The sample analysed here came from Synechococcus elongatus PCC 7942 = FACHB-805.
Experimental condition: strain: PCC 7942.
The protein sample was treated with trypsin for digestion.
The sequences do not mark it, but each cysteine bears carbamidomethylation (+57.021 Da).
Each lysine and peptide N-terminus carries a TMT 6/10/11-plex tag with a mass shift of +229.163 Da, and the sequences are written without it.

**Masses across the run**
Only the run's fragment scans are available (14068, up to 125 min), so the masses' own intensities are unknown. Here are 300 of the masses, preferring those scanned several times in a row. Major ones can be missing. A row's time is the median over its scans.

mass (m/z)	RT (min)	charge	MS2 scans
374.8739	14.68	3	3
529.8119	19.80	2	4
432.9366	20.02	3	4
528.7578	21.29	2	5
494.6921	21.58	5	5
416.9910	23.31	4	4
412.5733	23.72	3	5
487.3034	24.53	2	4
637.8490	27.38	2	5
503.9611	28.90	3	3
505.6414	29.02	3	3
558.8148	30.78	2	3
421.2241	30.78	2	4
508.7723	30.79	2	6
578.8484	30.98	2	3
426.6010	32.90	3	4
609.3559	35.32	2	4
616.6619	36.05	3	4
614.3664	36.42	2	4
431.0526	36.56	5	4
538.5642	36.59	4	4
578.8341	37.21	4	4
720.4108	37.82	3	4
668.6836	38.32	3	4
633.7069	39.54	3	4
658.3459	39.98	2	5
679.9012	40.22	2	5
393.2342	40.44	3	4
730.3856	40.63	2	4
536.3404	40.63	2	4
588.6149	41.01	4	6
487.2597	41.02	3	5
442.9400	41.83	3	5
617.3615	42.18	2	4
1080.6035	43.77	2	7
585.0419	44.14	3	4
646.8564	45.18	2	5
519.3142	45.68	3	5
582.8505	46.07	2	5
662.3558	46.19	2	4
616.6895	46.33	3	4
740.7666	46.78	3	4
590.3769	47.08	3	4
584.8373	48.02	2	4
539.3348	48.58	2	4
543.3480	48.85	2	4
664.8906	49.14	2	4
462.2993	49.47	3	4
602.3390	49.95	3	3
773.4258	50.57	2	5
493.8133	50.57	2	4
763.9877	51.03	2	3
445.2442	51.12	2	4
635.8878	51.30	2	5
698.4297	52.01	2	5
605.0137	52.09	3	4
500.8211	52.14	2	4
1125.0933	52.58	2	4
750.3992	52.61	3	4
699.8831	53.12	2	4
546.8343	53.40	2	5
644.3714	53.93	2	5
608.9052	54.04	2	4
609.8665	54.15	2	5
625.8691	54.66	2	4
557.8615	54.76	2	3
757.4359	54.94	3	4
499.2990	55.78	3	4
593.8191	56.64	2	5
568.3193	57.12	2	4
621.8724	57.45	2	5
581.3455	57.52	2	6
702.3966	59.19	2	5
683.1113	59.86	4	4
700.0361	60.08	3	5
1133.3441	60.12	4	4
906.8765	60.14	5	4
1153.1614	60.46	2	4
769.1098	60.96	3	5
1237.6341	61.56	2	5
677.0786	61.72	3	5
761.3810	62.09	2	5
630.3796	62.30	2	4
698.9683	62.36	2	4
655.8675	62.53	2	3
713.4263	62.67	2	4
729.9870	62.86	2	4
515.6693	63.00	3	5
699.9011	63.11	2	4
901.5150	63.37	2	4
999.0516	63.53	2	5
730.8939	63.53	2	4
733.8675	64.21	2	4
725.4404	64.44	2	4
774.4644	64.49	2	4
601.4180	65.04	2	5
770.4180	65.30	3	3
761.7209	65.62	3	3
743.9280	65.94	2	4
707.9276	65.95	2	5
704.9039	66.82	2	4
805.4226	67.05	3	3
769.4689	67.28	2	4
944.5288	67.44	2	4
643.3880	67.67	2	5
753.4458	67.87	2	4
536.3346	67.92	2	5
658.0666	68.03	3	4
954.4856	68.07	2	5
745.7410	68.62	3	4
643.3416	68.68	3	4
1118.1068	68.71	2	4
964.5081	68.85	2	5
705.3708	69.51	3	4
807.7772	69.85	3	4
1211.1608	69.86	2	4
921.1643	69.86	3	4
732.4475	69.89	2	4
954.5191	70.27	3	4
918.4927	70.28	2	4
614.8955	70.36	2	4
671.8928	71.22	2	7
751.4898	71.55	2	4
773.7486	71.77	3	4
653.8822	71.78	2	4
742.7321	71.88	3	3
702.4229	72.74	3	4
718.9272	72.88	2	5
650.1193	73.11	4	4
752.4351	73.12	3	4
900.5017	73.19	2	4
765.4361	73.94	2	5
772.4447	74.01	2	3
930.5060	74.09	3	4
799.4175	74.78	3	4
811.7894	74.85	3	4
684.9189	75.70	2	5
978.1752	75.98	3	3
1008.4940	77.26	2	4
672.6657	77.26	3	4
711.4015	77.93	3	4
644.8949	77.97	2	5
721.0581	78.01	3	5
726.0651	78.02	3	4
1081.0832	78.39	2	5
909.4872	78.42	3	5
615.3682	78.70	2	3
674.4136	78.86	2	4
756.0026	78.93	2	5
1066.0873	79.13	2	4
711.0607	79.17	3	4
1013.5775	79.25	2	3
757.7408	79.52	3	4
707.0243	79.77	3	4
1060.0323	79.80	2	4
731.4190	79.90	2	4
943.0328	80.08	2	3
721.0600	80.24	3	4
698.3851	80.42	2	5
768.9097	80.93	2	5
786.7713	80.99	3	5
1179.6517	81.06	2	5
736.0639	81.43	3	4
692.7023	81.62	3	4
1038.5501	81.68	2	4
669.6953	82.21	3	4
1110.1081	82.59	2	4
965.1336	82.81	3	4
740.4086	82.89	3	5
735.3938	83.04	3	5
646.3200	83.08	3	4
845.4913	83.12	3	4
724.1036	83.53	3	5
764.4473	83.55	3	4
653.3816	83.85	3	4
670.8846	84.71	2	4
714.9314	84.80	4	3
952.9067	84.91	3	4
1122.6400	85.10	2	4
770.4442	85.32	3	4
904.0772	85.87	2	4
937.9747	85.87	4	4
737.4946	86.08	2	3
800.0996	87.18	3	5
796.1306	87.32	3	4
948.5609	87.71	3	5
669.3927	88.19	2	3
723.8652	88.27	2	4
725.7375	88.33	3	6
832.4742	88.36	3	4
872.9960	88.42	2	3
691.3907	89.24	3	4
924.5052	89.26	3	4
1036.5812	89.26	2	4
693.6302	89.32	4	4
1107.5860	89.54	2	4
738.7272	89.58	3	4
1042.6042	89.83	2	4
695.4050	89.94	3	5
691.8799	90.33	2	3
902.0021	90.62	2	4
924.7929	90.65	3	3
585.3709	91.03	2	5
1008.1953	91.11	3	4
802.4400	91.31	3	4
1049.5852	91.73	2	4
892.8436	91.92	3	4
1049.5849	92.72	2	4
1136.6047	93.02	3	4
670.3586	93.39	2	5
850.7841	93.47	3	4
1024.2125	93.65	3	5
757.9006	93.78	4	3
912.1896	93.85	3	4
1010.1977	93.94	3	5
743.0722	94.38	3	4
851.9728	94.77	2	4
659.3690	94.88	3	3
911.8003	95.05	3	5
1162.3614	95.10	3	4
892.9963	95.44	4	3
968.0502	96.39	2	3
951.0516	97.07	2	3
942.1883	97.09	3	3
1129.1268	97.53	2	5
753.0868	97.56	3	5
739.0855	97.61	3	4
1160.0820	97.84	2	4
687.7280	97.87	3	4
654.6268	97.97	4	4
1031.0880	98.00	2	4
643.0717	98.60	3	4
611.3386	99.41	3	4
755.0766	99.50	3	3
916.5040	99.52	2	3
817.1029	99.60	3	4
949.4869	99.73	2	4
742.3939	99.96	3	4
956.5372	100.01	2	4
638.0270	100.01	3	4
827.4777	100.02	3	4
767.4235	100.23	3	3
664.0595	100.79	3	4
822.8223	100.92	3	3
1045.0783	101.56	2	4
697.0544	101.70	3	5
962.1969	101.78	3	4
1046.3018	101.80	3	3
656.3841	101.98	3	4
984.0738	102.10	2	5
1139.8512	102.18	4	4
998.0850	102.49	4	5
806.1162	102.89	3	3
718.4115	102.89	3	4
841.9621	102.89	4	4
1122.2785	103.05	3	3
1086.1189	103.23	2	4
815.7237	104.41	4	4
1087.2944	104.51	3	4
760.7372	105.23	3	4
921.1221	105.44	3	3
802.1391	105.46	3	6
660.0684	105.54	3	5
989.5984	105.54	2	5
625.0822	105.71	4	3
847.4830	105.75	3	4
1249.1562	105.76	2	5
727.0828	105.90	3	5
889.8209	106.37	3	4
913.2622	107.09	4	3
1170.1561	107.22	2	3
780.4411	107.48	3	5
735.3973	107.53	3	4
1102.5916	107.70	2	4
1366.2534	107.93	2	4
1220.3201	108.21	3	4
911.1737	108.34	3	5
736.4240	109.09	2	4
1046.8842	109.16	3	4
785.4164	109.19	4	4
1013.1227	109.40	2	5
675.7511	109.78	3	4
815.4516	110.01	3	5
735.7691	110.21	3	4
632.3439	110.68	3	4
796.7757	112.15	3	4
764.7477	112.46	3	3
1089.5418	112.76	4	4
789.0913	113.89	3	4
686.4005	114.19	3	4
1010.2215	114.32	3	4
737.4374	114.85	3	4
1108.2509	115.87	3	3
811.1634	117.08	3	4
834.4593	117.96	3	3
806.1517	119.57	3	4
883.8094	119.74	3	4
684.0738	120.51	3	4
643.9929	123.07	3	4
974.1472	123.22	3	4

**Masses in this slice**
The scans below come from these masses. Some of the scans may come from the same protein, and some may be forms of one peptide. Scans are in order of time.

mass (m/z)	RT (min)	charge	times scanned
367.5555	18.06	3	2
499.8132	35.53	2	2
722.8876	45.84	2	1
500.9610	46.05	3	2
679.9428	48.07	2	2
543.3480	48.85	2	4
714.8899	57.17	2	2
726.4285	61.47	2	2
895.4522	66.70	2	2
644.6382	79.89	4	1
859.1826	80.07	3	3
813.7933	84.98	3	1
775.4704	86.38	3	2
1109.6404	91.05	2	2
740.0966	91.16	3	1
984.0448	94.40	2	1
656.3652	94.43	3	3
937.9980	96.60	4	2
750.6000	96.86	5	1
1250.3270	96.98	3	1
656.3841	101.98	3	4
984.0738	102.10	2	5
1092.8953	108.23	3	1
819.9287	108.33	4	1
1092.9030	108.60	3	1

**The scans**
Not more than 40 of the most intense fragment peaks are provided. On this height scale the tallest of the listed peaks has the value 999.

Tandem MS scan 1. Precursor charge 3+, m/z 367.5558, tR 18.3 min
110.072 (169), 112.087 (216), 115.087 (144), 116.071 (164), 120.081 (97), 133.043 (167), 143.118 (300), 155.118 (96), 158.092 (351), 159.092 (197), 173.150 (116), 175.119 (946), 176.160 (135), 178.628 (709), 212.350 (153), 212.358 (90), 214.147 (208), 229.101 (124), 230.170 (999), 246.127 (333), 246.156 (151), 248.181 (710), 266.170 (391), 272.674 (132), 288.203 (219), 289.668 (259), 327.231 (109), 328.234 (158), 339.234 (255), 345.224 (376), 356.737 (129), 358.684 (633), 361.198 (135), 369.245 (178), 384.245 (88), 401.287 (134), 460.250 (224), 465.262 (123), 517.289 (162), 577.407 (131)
Labelled peaks:
175.119,y1
361.198,y2
517.289,y4
158.092,y1-NH3
112.087,imm R-NH3
159.092,imm W
230.170,tag ion
Top candidate: RPTGVWR
Match probability: 0.98
From: Nif11 domain-containing protein (Synpcc7942_2366, Q31KM3)

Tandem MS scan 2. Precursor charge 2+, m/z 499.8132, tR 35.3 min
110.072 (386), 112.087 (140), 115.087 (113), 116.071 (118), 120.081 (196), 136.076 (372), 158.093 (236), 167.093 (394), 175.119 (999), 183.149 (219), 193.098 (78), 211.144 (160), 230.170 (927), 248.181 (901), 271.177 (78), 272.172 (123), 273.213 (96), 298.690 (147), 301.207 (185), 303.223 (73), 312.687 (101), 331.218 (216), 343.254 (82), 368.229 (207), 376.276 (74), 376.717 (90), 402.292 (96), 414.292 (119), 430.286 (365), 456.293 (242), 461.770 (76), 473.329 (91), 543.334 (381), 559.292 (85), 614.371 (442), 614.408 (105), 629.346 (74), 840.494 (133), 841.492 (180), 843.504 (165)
Labelled peaks:
175.119,y1
456.293,y4
301.207,b1
414.292,b2
543.334,b3
614.371,b4
158.093,y1-NH3
271.177,y2-NH3
368.229,y3-NH3
273.213,a1
112.087,imm R-NH3
230.170,tag ion
Top candidate: ALEAPLR
Match probability: 0.99
From: Chaperonin GroEL 2 (groEL2, Q5N3T6)

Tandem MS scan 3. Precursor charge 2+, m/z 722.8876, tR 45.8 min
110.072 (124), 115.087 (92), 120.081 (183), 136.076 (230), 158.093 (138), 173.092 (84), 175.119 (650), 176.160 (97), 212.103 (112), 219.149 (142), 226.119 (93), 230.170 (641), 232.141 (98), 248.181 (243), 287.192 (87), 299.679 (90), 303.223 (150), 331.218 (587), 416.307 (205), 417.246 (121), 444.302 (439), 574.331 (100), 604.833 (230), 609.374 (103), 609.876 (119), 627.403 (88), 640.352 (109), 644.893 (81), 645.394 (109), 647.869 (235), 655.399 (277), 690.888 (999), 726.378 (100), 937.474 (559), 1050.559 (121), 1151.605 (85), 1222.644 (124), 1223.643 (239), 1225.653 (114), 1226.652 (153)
Labelled peaks:
175.119,y1
417.246,y3
331.218,b1
444.302,b2
655.399,b4
158.093,y1-NH3
726.378,y6-CH4SO
937.474,y8-CH4SO
1050.559,y9-CH4SO
303.223,a1
416.307,a2
627.403,a4
690.888,precursor-CH4SO²⁺
230.170,tag ion
Top candidate: TIPNPM[Oxidation]ELER
Match probability: 0.99
From: Nif11 domain-containing protein (Synpcc7942_2366, Q31KM3)

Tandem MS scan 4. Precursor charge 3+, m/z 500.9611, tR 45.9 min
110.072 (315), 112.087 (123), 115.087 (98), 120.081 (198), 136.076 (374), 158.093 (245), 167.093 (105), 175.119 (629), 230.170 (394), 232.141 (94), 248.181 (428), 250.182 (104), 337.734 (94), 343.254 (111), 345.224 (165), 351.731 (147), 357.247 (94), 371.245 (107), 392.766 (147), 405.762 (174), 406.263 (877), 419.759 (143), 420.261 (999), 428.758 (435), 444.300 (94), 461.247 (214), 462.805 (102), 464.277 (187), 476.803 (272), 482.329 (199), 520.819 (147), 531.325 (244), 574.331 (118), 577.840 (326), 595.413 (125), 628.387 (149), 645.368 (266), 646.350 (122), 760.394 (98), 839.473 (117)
Labelled peaks:
175.119,y1
461.247,y4
574.331,y5
645.368,y6
760.394,y7
343.254,b1
250.182,b2²⁺
371.245,b4²⁺
428.758,b5²⁺
464.277,b6²⁺
520.819,b7²⁺
577.840,b8²⁺
158.093,y1-NH3
482.329,b2-NH3
595.413,b3-NH3
112.087,imm R-NH3
230.170,tag ion
Top candidate: LRIEDALNATR
Match probability: 0.99
From: Chaperonin GroEL 2 (groEL2, Q5N3T6)

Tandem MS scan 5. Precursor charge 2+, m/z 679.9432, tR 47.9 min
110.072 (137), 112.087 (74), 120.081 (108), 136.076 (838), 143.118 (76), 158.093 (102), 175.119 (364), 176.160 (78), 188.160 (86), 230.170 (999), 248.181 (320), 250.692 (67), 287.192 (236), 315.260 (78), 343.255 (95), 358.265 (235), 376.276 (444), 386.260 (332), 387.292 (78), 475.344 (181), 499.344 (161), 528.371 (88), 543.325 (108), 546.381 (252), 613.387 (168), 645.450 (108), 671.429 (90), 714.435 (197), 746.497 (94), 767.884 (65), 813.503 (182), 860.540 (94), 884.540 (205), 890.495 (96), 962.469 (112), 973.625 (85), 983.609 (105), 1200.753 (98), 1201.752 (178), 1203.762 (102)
Labelled peaks:
376.276,y1
475.344,y2
546.381,y3
645.450,y4
746.497,y5
860.540,y6
973.625,y7
287.192,b1
386.260,b2
499.344,b3
613.387,b4
714.435,b5
813.503,b6
884.540,b7
983.609,b8
528.371,y3-H2O
358.265,a2
671.429,precursor-NH3²⁺
230.170,tag ion
Top candidate: GVLNTVAVK
Match probability: 0.99
From: Chaperonin GroEL 2 (groEL2, Q5N3T6)

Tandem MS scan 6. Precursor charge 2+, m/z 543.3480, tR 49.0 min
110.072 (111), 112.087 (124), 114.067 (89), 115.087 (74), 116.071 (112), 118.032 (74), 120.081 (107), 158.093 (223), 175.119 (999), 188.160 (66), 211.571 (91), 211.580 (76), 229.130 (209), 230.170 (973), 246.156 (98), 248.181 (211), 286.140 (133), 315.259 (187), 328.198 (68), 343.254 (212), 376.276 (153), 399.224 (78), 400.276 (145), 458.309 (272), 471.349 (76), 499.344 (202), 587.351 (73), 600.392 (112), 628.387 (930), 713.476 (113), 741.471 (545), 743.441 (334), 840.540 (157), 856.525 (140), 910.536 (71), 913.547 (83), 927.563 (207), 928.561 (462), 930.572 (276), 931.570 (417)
Labelled peaks:
175.119,y1
246.156,y2
458.309,y4
587.351,y5
743.441,y7
343.254,b1
400.276,b2
499.344,b3
628.387,b4
741.471,b5
840.540,b6
158.093,y1-NH3
229.130,y2-NH3
328.198,y3-NH3
315.259,a1
471.349,a3
600.392,a4
713.476,a5
286.140,internal GVE
399.224,internal GVEI
112.087,imm R-NH3
230.170,tag ion
Top candidate: LGVEIVAR
Match probability: 0.99
From: Chaperonin GroEL 2 (groEL2, Q5N3T6)

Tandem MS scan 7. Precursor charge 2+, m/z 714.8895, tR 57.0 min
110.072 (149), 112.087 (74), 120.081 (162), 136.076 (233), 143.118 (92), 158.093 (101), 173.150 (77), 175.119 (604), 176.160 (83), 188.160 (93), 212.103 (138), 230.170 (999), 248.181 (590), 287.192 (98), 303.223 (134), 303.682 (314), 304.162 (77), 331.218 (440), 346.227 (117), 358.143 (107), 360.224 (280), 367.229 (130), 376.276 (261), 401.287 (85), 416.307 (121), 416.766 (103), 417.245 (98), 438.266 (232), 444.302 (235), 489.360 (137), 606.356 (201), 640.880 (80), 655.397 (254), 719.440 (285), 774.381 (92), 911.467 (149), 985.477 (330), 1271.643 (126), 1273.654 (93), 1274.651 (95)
Relative to scan 3, this peptide measures about 16.00 Da lighter. Shared peaks include scan 3's b1, b2, b4, y1 and y3.
Labelled peaks:
175.119,y1
304.162,y2
417.245,y3
774.381,y6
985.477,y8
331.218,b1
444.302,b2
655.397,b4
158.093,y1-NH3
303.223,a1
416.307,a2
358.143,internal PME
112.087,imm R-NH3
230.170,tag ion
Top candidate: TIPNPMELER
Match probability: 0.99
From: Nif11 domain-containing protein (Synpcc7942_2366, Q31KM3)

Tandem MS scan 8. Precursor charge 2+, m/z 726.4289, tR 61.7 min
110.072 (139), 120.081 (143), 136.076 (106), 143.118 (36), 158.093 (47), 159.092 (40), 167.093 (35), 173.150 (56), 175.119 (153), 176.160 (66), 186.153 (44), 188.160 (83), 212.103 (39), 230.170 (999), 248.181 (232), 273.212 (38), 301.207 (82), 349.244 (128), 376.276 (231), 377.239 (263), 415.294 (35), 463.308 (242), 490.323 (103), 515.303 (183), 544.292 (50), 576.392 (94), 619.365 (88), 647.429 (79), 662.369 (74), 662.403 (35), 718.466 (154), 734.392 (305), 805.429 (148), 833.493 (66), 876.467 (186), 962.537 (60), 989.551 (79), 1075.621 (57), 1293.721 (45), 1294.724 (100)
Labelled peaks:
376.276,y1
463.308,y2
576.392,y3
647.429,y4
718.466,y5
833.493,y6
962.537,y7
1075.621,y8
377.239,b1
490.323,b2
619.365,b3
734.392,b4
805.429,b5
876.467,b6
989.551,b7
349.244,a1
120.081,imm F
230.170,tag ion
Top candidate: FLEDAAISK
Match probability: 0.99
From: Nif11 domain-containing protein (Synpcc7942_2366, Q31KM3)

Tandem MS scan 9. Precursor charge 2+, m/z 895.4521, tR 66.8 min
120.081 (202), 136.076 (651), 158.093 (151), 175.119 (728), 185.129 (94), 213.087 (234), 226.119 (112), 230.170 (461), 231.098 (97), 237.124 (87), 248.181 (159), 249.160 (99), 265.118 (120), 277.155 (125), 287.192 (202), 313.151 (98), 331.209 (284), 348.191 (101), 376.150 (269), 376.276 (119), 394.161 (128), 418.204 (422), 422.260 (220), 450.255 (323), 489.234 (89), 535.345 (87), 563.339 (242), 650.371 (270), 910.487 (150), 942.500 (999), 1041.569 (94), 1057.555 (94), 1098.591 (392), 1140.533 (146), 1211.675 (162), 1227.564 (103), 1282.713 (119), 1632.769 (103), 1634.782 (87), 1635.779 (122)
Labelled peaks:
175.119,y1
418.204,y3
1140.533,y9
1227.564,y10
287.192,b1
450.255,b2
563.339,b3
650.371,b4
910.487,b6
1057.555,b7
158.093,y1-NH3
422.260,a2
535.345,a3
249.160,internal YL-CO
277.155,internal YL
348.191,internal FVT
120.081,imm F
136.076,imm Y
230.170,tag ion
Top candidate: GYLSPYFVTDQDR
Match probability: 0.99
From: Chaperonin GroEL 2 (groEL2, Q5N3T6)

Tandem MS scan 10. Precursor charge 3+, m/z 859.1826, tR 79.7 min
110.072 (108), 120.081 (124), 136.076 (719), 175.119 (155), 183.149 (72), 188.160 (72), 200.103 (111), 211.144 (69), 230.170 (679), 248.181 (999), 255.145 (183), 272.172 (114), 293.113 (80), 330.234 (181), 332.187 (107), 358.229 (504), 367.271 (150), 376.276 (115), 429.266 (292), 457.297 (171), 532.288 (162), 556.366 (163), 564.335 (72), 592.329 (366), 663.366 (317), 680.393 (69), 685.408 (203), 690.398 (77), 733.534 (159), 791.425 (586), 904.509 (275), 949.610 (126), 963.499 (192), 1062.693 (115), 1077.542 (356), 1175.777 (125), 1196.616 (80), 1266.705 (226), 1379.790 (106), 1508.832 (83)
Labelled peaks:
376.276,y1
733.534,y2
367.271,y2²⁺
949.610,y4
1062.693,y5
1175.777,y6
358.229,b1
457.297,b2
556.366,b3
685.408,b4
963.499,b6
1077.542,b7
330.234,a1
136.076,imm Y
230.170,tag ion
Top candidate: QVVEYDNPLILLTDKK
Match probability: 0.99
From: Chaperonin GroEL 2 (groEL2, Q5N3T6)

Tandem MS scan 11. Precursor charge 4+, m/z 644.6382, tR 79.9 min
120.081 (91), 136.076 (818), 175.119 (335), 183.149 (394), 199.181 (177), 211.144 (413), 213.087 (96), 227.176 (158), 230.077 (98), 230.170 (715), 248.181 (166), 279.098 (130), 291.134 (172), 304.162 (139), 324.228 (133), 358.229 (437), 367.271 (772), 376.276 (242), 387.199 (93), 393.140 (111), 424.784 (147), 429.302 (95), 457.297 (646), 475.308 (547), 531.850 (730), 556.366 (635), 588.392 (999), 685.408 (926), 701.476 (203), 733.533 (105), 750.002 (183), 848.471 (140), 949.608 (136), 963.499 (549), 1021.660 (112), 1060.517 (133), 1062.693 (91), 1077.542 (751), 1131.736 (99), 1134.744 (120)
The same neutral mass as scan 10, in a different charge state and at about the same time. The peaks in common include scan 10's b4, b6, b7, y1, y2, y2²⁺, y4 and y5.
Labelled peaks:
376.276,y1
733.533,y2
367.271,y2²⁺
424.784,y3²⁺
949.608,y4
475.308,y4²⁺
1062.693,y5
531.850,y5²⁺
588.392,y6²⁺
701.476,y8²⁺
750.002,y9²⁺
358.229,b1
457.297,b2
556.366,b3
685.408,b4
848.471,b5
963.499,b6
1077.542,b7
1060.517,b7-NH3
429.302,a2
183.149,internal PL-CO
199.181,internal LI-CO
211.144,internal PL
227.176,internal LI
230.077,internal DN
279.098,internal YD
324.228,internal PLI
393.140,internal YDN
136.076,imm Y
230.170,tag ion
Top candidate: QVVEYDNPLILLTDKK
Match probability: 0.99
From: Chaperonin GroEL 2 (groEL2, Q5N3T6)

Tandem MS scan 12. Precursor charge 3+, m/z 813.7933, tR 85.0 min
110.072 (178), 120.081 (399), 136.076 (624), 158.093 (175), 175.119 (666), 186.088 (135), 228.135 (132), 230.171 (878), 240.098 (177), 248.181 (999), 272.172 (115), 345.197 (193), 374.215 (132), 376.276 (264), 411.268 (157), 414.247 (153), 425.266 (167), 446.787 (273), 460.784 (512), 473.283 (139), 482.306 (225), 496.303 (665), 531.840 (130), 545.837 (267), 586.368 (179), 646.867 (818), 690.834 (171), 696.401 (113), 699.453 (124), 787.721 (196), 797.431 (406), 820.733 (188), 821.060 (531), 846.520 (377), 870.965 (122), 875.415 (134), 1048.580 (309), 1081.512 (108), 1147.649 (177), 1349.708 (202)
Labelled peaks:
175.119,y1
374.215,y3
473.283,y4
586.368,y5
699.453,y6
846.520,y7
1048.580,y9
1147.649,y10
1349.708,y12
345.197,b1
425.266,b3²⁺
460.784,b4²⁺
496.303,b5²⁺
545.837,b6²⁺
646.867,b8²⁺
696.401,b9²⁺
797.431,b11²⁺
870.965,b12²⁺
158.093,y1-NH3
120.081,imm F
230.171,tag ion
Top candidate: DKFAAVSDVSDFLLVAQR
Match probability: 0.99
From: Nif11 domain-containing protein (Synpcc7942_2366, Q31KM3)

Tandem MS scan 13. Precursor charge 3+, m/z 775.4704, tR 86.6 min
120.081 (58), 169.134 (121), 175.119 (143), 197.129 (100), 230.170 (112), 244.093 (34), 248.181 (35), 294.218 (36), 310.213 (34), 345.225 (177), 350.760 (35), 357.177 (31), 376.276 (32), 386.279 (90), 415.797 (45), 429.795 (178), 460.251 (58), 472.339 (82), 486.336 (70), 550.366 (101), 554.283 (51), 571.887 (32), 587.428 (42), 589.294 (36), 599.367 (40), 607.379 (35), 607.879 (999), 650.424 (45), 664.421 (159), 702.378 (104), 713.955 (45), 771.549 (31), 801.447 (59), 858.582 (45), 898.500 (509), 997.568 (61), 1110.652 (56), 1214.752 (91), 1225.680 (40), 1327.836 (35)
Labelled peaks:
175.119,y1
345.225,y3
460.251,y4
589.294,y5
702.378,y6
801.447,y7
898.500,y8
997.568,y9
1110.652,y10
1225.680,y11
587.428,b1
294.218,b1²⁺
350.760,b2²⁺
771.549,b3
386.279,b3²⁺
858.582,b4
429.795,b4²⁺
486.336,b5²⁺
550.366,b6²⁺
1214.752,b7
607.879,b7²⁺
1327.836,b8
664.421,b8²⁺
713.955,b9²⁺
599.367,b7-NH3²⁺
169.134,internal VP-CO
197.129,internal VP
244.093,internal QD
310.213,internal LVP
357.177,internal IQD
554.283,internal PVLED
230.170,tag ion
Top candidate: KIASIQDLVPVLEDVAR
Match probability: 0.99
From: Chaperonin GroEL 2 (groEL2, Q5N3T6)

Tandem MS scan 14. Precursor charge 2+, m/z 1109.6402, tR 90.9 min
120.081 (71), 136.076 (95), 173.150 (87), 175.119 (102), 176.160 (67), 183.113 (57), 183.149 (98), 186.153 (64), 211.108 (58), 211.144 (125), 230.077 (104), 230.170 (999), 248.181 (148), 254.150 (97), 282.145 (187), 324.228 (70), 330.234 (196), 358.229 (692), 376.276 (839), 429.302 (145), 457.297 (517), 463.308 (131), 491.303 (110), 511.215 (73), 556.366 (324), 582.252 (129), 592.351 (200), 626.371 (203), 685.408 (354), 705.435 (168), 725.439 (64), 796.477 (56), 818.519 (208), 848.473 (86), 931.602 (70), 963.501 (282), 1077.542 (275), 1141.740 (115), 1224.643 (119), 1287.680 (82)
Against scan 11, this peptide measures about 357.26 Da lighter. Shared peaks include that scan's b1, b2, b3, b4, b5, b6, b7 and y1. Moved by the same mass: that scan's y4 to 592.351 (y3 here), y5 to 705.435 (y4 here).
Labelled peaks:
376.276,y1
491.303,y2
592.351,y3
705.435,y4
818.519,y5
931.602,y6
1141.740,y8
358.229,b1
457.297,b2
556.366,b3
685.408,b4
848.473,b5
963.501,b6
1077.542,b7
1287.680,b9
330.234,a1
429.302,a2
183.149,internal PL-CO
211.144,internal PL
230.077,internal DN
324.228,internal PLI
136.076,imm Y
230.170,tag ion
Top candidate: QVVEYDNPLILLTDK
Match probability: 0.99
From: Chaperonin GroEL 2 (groEL2, Q5N3T6)

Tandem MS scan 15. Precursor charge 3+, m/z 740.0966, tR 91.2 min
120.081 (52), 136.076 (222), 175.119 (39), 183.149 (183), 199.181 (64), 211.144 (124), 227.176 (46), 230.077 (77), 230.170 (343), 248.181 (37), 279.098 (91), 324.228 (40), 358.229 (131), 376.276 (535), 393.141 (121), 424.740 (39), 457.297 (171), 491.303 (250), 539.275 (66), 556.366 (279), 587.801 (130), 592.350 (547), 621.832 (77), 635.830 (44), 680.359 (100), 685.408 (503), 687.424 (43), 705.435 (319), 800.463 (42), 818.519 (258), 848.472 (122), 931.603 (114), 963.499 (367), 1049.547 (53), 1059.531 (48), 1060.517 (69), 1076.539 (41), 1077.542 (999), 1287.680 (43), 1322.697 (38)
Same neutral mass as scan 14, at another charge and at about the same time. The peaks in common include that scan's b7, b9, y1, y2, y3, y4, y5 and y6.
Labelled peaks:
376.276,y1
491.303,y2
592.350,y3
705.435,y4
818.519,y5
931.603,y6
358.229,b1
457.297,b2
556.366,b3
685.408,b4
848.472,b5
963.499,b6
1077.542,b7
1287.680,b9
687.424,y4-H2O
1059.531,b7-H2O
1060.517,b7-NH3
1049.547,a7
183.149,internal PL-CO
199.181,internal LI-CO
211.144,internal PL
227.176,internal LI
230.077,internal DN
279.098,internal YD
324.228,internal PLI
393.141,internal YDN
136.076,imm Y
230.170,tag ion
Top candidate: QVVEYDNPLILLTDK
Match probability: 0.99
From: Chaperonin GroEL 2 (groEL2, Q5N3T6)

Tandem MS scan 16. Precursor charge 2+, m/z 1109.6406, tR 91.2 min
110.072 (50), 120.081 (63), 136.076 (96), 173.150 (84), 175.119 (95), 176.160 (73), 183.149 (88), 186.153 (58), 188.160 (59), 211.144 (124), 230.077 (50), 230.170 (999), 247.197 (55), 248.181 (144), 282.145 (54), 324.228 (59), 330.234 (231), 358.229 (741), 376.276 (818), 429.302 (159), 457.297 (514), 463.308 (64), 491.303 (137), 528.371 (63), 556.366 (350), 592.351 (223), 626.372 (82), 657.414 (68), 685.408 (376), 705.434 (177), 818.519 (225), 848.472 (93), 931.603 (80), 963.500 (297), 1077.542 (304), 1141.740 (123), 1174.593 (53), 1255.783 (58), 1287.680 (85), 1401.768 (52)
The same precursor as scan 14 and at about the same time. Recurring here: that scan's b9, y1, y2, y3, y4, y5, y6 and y8.
Labelled peaks:
376.276,y1
491.303,y2
592.351,y3
705.434,y4
818.519,y5
931.603,y6
1141.740,y8
1255.783,y9
358.229,b1
457.297,b2
556.366,b3
685.408,b4
848.472,b5
963.500,b6
1077.542,b7
1174.593,b8
1287.680,b9
330.234,a1
429.302,a2
528.371,a3
657.414,a4
183.149,internal PL-CO
211.144,internal PL
230.077,internal DN
324.228,internal PLI
136.076,imm Y
230.170,tag ion
Top candidate: QVVEYDNPLILLTDK
Match probability: 0.99
From: Chaperonin GroEL 2 (groEL2, Q5N3T6)

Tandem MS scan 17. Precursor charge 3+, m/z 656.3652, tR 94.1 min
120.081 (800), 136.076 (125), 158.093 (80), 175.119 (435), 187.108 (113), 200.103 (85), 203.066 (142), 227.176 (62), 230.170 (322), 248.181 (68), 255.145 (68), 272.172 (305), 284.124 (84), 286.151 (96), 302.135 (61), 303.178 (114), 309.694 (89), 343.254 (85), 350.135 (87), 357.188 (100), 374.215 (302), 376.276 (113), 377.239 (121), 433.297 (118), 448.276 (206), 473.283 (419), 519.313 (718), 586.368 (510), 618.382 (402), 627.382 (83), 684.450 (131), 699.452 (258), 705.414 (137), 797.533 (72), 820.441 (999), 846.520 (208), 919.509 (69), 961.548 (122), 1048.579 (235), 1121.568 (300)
Relative to scan 12, the neutral mass is about 472.28 Da lighter. Shared peaks include that scan's y1, y3, y4, y5, y6, y7 and y9.
Labelled peaks:
175.119,y1
303.178,y2
374.215,y3
473.283,y4
586.368,y5
699.452,y6
846.520,y7
961.548,y8
1048.579,y9
377.239,b1
448.276,b2
519.313,b3
618.382,b4
705.414,b5
820.441,b6
919.509,b7
1121.568,b9
158.093,y1-NH3
286.151,y2-NH3
357.188,y3-NH3
187.108,internal VS
200.103,internal AQ
203.066,internal SD
227.176,internal LL
284.124,internal VSD-H2O
302.135,internal VSD
350.135,internal SDF
120.081,imm F
230.170,tag ion
Top candidate: FAAVSDVSDFLLVAQR
Match probability: 0.99
From: Nif11 domain-containing protein (Synpcc7942_2366, Q31KM3)

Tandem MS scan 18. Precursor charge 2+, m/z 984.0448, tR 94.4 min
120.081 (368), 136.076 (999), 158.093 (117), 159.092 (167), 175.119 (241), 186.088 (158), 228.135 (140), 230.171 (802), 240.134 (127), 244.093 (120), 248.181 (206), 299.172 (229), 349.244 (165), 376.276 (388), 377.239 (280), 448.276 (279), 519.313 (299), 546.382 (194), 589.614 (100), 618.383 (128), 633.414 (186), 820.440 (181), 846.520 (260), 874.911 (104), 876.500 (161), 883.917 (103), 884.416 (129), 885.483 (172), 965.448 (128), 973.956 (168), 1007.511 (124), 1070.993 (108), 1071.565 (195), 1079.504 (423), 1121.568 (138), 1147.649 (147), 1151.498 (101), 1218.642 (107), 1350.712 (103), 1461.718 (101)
Same neutral mass as scan 17, at another charge and at about the same time. The peaks in common include that scan's b1, b2, b3, b4, b6, b9, y1 and y7.
Labelled peaks:
175.119,y1
846.520,y7
1147.649,y10
377.239,b1
448.276,b2
519.313,b3
618.383,b4
820.440,b6
1121.568,b9
158.093,y1-NH3
349.244,a1
299.172,internal VAQ
120.081,imm F
230.171,tag ion
Top candidate: FAAVSDVSDFLLVAQR
Match probability: 0.90
From: Nif11 domain-containing protein (Synpcc7942_2366, Q31KM3)

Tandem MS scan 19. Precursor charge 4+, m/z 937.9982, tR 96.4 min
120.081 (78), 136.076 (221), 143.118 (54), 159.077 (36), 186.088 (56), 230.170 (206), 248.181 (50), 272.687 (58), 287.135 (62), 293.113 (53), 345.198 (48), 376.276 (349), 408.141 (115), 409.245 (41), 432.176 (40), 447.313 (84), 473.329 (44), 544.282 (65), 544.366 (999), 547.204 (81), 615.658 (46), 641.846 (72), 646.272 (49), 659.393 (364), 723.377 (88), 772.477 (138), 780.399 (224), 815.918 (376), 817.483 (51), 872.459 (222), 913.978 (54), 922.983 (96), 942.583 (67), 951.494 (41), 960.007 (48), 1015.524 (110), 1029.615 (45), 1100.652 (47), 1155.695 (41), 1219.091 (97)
Labelled peaks:
376.276,y1
447.313,y2
544.366,y3
272.687,y3²⁺
659.393,y4
772.477,y5
942.583,y7
1029.615,y8
1100.652,y9
345.198,b1
817.483,b3
409.245,b3²⁺
641.846,b7²⁺
723.377,b8²⁺
780.399,b9²⁺
815.918,b10²⁺
872.459,b11²⁺
922.983,b12²⁺
951.494,b13²⁺
1015.524,b14²⁺
1219.091,b17²⁺
913.978,b12-H2O²⁺
159.077,internal TG
186.088,internal NA
287.135,internal TGQ
293.113,internal YE
408.141,internal YED
120.081,imm F
136.076,imm Y
230.170,tag ion
Top candidate: DKDFNFGYNALTGQYEDLVASGILDPAK
Match probability: 0.99
From: Chaperonin GroEL 2 (groEL2, Q5N3T6)

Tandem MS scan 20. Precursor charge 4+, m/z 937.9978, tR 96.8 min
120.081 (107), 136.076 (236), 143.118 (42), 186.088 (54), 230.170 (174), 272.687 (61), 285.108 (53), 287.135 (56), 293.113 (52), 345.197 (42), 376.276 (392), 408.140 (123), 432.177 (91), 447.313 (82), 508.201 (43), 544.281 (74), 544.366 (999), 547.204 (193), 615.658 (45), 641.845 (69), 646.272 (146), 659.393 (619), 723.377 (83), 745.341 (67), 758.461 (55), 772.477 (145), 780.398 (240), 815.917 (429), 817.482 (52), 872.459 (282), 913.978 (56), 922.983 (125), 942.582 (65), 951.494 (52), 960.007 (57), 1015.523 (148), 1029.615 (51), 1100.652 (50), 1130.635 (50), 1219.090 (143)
The same precursor as scan 19 and at about the same time. Recurring here: scan 19's y2, y3, y3²⁺, y4, y5, y7, y8 and y9.
Labelled peaks:
376.276,y1
447.313,y2
544.366,y3
272.687,y3²⁺
659.393,y4
772.477,y5
942.582,y7
1029.615,y8
1100.652,y9
345.197,b1
817.482,b3
641.845,b7²⁺
723.377,b8²⁺
780.398,b9²⁺
815.917,b10²⁺
872.459,b11²⁺
922.983,b12²⁺
951.494,b13²⁺
1015.523,b14²⁺
1219.090,b17²⁺
913.978,b12-H2O²⁺
186.088,internal NA
287.135,internal TGQ
293.113,internal YE
408.140,internal YED
120.081,imm F
136.076,imm Y
230.170,tag ion
Top candidate: DKDFNFGYNALTGQYEDLVASGILDPAK
Match probability: 0.99
From: Chaperonin GroEL 2 (groEL2, Q5N3T6)

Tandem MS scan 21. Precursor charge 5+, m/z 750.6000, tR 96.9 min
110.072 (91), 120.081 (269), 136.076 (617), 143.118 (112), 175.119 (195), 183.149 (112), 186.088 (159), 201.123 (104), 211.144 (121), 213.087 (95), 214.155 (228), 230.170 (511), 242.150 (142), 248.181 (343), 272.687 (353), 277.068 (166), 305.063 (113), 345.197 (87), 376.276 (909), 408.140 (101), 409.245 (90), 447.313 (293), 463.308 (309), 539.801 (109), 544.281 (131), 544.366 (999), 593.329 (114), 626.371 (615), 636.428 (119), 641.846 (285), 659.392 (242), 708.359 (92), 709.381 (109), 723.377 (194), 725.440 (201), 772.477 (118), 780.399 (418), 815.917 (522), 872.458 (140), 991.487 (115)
Same neutral mass as scan 19, at another charge and at about the same time. The peaks in common include that scan's b10²⁺, b11²⁺, y1, y2, y3, y3²⁺, y4 and y5.
Labelled peaks:
376.276,y1
447.313,y2
544.366,y3
272.687,y3²⁺
659.392,y4
772.477,y5
345.197,b1
409.245,b3²⁺
539.801,b5²⁺
641.846,b7²⁺
723.377,b8²⁺
780.399,b9²⁺
815.917,b10²⁺
872.458,b11²⁺
186.088,internal NA
213.087,internal DP
408.140,internal YED
120.081,imm F
136.076,imm Y
230.170,tag ion
Top candidate: DKDFNFGYNALTGQYEDLVASGILDPAK
Match probability: 0.90
From: Chaperonin GroEL 2 (groEL2, Q5N3T6)

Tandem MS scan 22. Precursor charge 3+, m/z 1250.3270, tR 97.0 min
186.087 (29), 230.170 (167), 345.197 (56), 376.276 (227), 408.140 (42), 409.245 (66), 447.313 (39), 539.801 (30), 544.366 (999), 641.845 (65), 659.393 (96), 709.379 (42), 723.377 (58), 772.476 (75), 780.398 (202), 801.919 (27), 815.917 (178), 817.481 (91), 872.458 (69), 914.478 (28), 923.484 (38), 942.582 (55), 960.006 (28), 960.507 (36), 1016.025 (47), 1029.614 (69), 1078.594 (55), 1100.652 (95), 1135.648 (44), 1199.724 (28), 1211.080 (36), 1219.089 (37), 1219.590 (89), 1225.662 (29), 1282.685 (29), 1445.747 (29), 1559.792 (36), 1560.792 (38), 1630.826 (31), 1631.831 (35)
Same neutral mass as scan 20, at another charge and at about the same time. Shared peaks include scan 20's y1, y2, y3, y4, y5, y7, y8 and y9.
Labelled peaks:
376.276,y1
447.313,y2
544.366,y3
659.393,y4
772.476,y5
942.582,y7
1029.614,y8
1100.652,y9
1199.724,y10
345.197,b1
817.481,b3
409.245,b3²⁺
1078.594,b5
539.801,b5²⁺
1225.662,b6
1282.685,b7
641.845,b7²⁺
1445.747,b8
723.377,b8²⁺
1559.792,b9
780.398,b9²⁺
1630.826,b10
815.917,b10²⁺
872.458,b11²⁺
1219.089,b17²⁺
914.478,b12-NH3²⁺
186.087,internal NA
408.140,internal YED
230.170,tag ion
1219.590,b17²⁺ isotope
1560.792,b9 isotope
1631.831,b10 isotope
Top candidate: DKDFNFGYNALTGQYEDLVASGILDPAK
Match probability: 0.99
From: Chaperonin GroEL 2 (groEL2, Q5N3T6)

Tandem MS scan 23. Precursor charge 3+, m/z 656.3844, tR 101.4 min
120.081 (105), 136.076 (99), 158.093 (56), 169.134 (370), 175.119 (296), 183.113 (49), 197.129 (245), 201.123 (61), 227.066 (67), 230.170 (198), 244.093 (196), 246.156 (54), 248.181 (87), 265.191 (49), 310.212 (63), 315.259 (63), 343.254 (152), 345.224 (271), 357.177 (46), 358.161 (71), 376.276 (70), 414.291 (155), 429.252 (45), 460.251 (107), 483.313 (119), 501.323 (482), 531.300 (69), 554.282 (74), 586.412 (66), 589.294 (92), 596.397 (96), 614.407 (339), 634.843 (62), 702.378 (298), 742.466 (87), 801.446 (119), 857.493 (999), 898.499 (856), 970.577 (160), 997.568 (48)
Compared with scan 13, the neutral mass is about 357.26 Da lighter. Recurring here: that scan's y1, y3, y4, y5, y6, y7, y8 and y9. Shifted by that mass: that scan's b3 to 414.291 (b2 here), b4 to 501.323 (b3 here), b7 to 857.493 (b6 here), b8 to 970.577 (b7 here).
Labelled peaks:
175.119,y1
246.156,y2
345.224,y3
460.251,y4
589.294,y5
702.378,y6
801.446,y7
898.499,y8
997.568,y9
343.254,b1
414.291,b2
501.323,b3
614.407,b4
742.466,b5
857.493,b6
970.577,b7
158.093,y1-NH3
483.313,b3-H2O
596.397,b4-H2O
315.259,a1
586.412,a4
169.134,internal VP-CO
183.113,internal SI-H2O
197.129,internal VP
201.123,internal SI
244.093,internal QD
310.212,internal LVP
357.177,internal IQD
358.161,internal LED
554.282,internal PVLED
230.170,tag ion
Top candidate: IASIQDLVPVLEDVAR
Match probability: 0.99
From: Chaperonin GroEL 2 (groEL2, Q5N3T6)

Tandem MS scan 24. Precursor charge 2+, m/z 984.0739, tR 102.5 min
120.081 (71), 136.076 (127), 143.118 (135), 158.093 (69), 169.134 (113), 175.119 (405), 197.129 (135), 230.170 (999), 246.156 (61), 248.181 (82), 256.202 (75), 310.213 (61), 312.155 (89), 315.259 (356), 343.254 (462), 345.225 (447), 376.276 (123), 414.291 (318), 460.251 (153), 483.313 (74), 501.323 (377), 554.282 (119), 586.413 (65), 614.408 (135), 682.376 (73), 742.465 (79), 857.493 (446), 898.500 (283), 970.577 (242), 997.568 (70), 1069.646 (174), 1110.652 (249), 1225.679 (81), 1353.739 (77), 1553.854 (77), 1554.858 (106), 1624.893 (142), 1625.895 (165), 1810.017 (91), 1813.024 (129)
The same neutral mass as scan 23, in a different charge state. Recurring here: that scan's b6, b7, y1, y2, y3, y4, y8 and y9.
Labelled peaks:
175.119,y1
246.156,y2
345.225,y3
460.251,y4
898.500,y8
997.568,y9
1110.652,y10
1225.679,y11
1353.739,y12
1553.854,y14
1624.893,y15
343.254,b1
414.291,b2
501.323,b3
614.408,b4
742.465,b5
857.493,b6
970.577,b7
1069.646,b8
158.093,y1-NH3
483.313,b3-H2O
315.259,a1
586.413,a4
169.134,internal VP-CO
197.129,internal VP
310.213,internal LVP
554.282,internal PVLED
230.170,tag ion
1554.858,y14 isotope
1625.895,y15 isotope
Top candidate: IASIQDLVPVLEDVAR
Match probability: 0.99
From: Chaperonin GroEL 2 (groEL2, Q5N3T6)

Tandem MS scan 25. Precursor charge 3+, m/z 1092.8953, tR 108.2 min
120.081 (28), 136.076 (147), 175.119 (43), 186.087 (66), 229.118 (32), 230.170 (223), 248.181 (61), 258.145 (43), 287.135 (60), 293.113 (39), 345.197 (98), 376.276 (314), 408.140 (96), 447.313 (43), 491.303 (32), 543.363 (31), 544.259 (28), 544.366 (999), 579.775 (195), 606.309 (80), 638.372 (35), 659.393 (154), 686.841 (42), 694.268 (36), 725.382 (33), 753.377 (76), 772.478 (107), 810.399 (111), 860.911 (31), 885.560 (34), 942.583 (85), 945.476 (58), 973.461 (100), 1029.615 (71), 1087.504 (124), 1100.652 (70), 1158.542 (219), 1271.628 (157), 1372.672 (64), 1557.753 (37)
Relative to scan 22, the neutral mass is about 472.30 Da lighter. The peaks in common include scan 22's y1, y2, y3, y4, y5, y7, y8 and y9. Shifted by that mass: that scan's b5 to 606.309 (b3 here), b6 to 753.377 (b4 here), b7 to 810.399 (b5 here), b8 to 973.461 (b6 here), b9 to 1087.504 (b7 here).
Labelled peaks:
376.276,y1
447.313,y2
544.366,y3
659.393,y4
772.478,y5
885.560,y6
942.583,y7
1029.615,y8
1100.652,y9
345.197,b1
606.309,b3
753.377,b4
810.399,b5
973.461,b6
1087.504,b7
1158.542,b8
1271.628,b9
1372.672,b10
1557.753,b12
725.382,a4
186.087,internal NA
229.118,internal DL
258.145,internal VAS
287.135,internal TGQ
293.113,internal YE
408.140,internal YED
120.081,imm F
136.076,imm Y
230.170,tag ion
Top candidate: DFNFGYNALTGQYEDLVASGILDPAK
Match probability: 0.99
From: Chaperonin GroEL 2 (groEL2, Q5N3T6)

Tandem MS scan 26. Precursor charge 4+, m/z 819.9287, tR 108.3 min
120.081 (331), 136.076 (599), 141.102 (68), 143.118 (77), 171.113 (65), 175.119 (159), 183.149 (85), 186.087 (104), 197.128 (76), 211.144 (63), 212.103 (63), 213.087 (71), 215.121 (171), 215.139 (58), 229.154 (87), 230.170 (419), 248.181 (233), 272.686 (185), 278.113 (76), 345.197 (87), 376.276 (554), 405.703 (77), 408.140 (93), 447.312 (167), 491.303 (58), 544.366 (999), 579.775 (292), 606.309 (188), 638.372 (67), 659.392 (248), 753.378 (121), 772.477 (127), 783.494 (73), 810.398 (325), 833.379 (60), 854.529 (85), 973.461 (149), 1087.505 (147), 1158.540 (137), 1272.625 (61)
The same neutral mass as scan 25, at another charge and at about the same time. The peaks in common include scan 25's b6, b7, b8, y1, y2, y3, y4 and y5.
Labelled peaks:
376.276,y1
447.312,y2
544.366,y3
272.686,y3²⁺
659.392,y4
772.477,y5
345.197,b1
606.309,b3
753.378,b4
810.398,b5
973.461,b6
1087.505,b7
1158.540,b8
143.118,internal VA-CO
171.113,internal VA
186.087,internal NA
197.128,internal LT-H2O
213.087,internal DP
215.139,internal LT
278.113,internal YN
408.140,internal YED
120.081,imm F
136.076,imm Y
230.170,tag ion
Top candidate: DFNFGYNALTGQYEDLVASGILDPAK
Match probability: 0.90
From: Chaperonin GroEL 2 (groEL2, Q5N3T6)

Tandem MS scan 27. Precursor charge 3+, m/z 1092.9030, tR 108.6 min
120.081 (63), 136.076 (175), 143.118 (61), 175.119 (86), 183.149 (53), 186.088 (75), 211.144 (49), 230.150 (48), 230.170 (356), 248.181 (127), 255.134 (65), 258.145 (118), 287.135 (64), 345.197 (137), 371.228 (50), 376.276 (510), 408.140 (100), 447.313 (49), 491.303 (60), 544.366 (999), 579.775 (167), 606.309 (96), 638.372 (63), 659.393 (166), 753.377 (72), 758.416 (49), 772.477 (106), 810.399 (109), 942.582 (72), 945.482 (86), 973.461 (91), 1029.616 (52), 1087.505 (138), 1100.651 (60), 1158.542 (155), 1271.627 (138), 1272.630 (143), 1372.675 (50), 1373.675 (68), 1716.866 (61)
The same neutral mass as scan 26, in a different charge state and at about the same time. The peaks in common include that scan's b6, b7, b8, y1, y2, y3, y4 and y5.
Labelled peaks:
376.276,y1
447.313,y2
544.366,y3
659.393,y4
772.477,y5
942.582,y7
1029.616,y8
1100.651,y9
345.197,b1
606.309,b3
753.377,b4
810.399,b5
973.461,b6
1087.505,b7
1158.542,b8
1271.627,b9
1372.675,b10
186.088,internal NA
258.145,internal VAS
287.135,internal TGQ
371.228,internal LVAS
408.140,internal YED
120.081,imm F
136.076,imm Y
230.170,tag ion
1272.630,b9 isotope
1373.675,b10 isotope
Top candidate: DFNFGYNALTGQYEDLVASGILDPAK
Match probability: 0.99
From: Chaperonin GroEL 2 (groEL2, Q5N3T6)

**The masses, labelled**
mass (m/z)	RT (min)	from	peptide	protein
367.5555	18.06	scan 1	RPTGVWR	Nif11 domain-containing protein (Q31KM3)
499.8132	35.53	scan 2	ALEAPLR	groEL2
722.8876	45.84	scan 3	TIPNPM[Oxidation]ELER	Nif11 domain-containing protein (Q31KM3)
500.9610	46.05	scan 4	LRIEDALNATR	groEL2
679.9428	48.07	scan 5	GVLNTVAVK	groEL2
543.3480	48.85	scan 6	LGVEIVAR	groEL2
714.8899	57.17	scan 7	TIPNPMELER	Nif11 domain-containing protein (Q31KM3)
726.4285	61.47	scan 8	FLEDAAISK	Nif11 domain-containing protein (Q31KM3)
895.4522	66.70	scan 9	GYLSPYFVTDQDR	groEL2
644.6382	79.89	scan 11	QVVEYDNPLILLTDKK	groEL2
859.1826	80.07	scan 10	QVVEYDNPLILLTDKK	groEL2
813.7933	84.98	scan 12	DKFAAVSDVSDFLLVAQR	Nif11 domain-containing protein (Q31KM3)
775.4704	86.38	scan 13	KIASIQDLVPVLEDVAR	groEL2
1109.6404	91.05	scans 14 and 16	QVVEYDNPLILLTDK	groEL2
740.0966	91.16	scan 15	QVVEYDNPLILLTDK	groEL2
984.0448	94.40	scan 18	FAAVSDVSDFLLVAQR	Nif11 domain-containing protein (Q31KM3)
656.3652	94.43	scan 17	FAAVSDVSDFLLVAQR	Nif11 domain-containing protein (Q31KM3)
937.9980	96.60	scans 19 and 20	DKDFNFGYNALTGQYEDLVASGILDPAK	groEL2
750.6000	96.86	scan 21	DKDFNFGYNALTGQYEDLVASGILDPAK	groEL2
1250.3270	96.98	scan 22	DKDFNFGYNALTGQYEDLVASGILDPAK	groEL2
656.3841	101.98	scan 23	IASIQDLVPVLEDVAR	groEL2
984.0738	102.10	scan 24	IASIQDLVPVLEDVAR	groEL2
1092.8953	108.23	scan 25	DFNFGYNALTGQYEDLVASGILDPAK	groEL2
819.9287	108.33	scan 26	DFNFGYNALTGQYEDLVASGILDPAK	groEL2
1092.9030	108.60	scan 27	DFNFGYNALTGQYEDLVASGILDPAK	groEL2

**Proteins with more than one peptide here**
- Scans 1, 3, 7, 8, 12, 17 and 18: 5 peptides of Nif11 domain-containing protein (Synpcc7942_2366, Q31KM3). These scans cover residues 9-17, 21-38, 63-69 and 73-82 of its 92 residues.
- Scans 2, 4, 5, 6, 9, 10, 11, 13, 14, 15, 16, 19, 20, 21, 22, 23, 24, 25, 26 and 27: 11 peptides of Chaperonin GroEL 2 (groEL2, Q5N3T6). These scans cover residues 197-241, 268-276, 393-403, 439-453 and 472-499 of its 555 residues.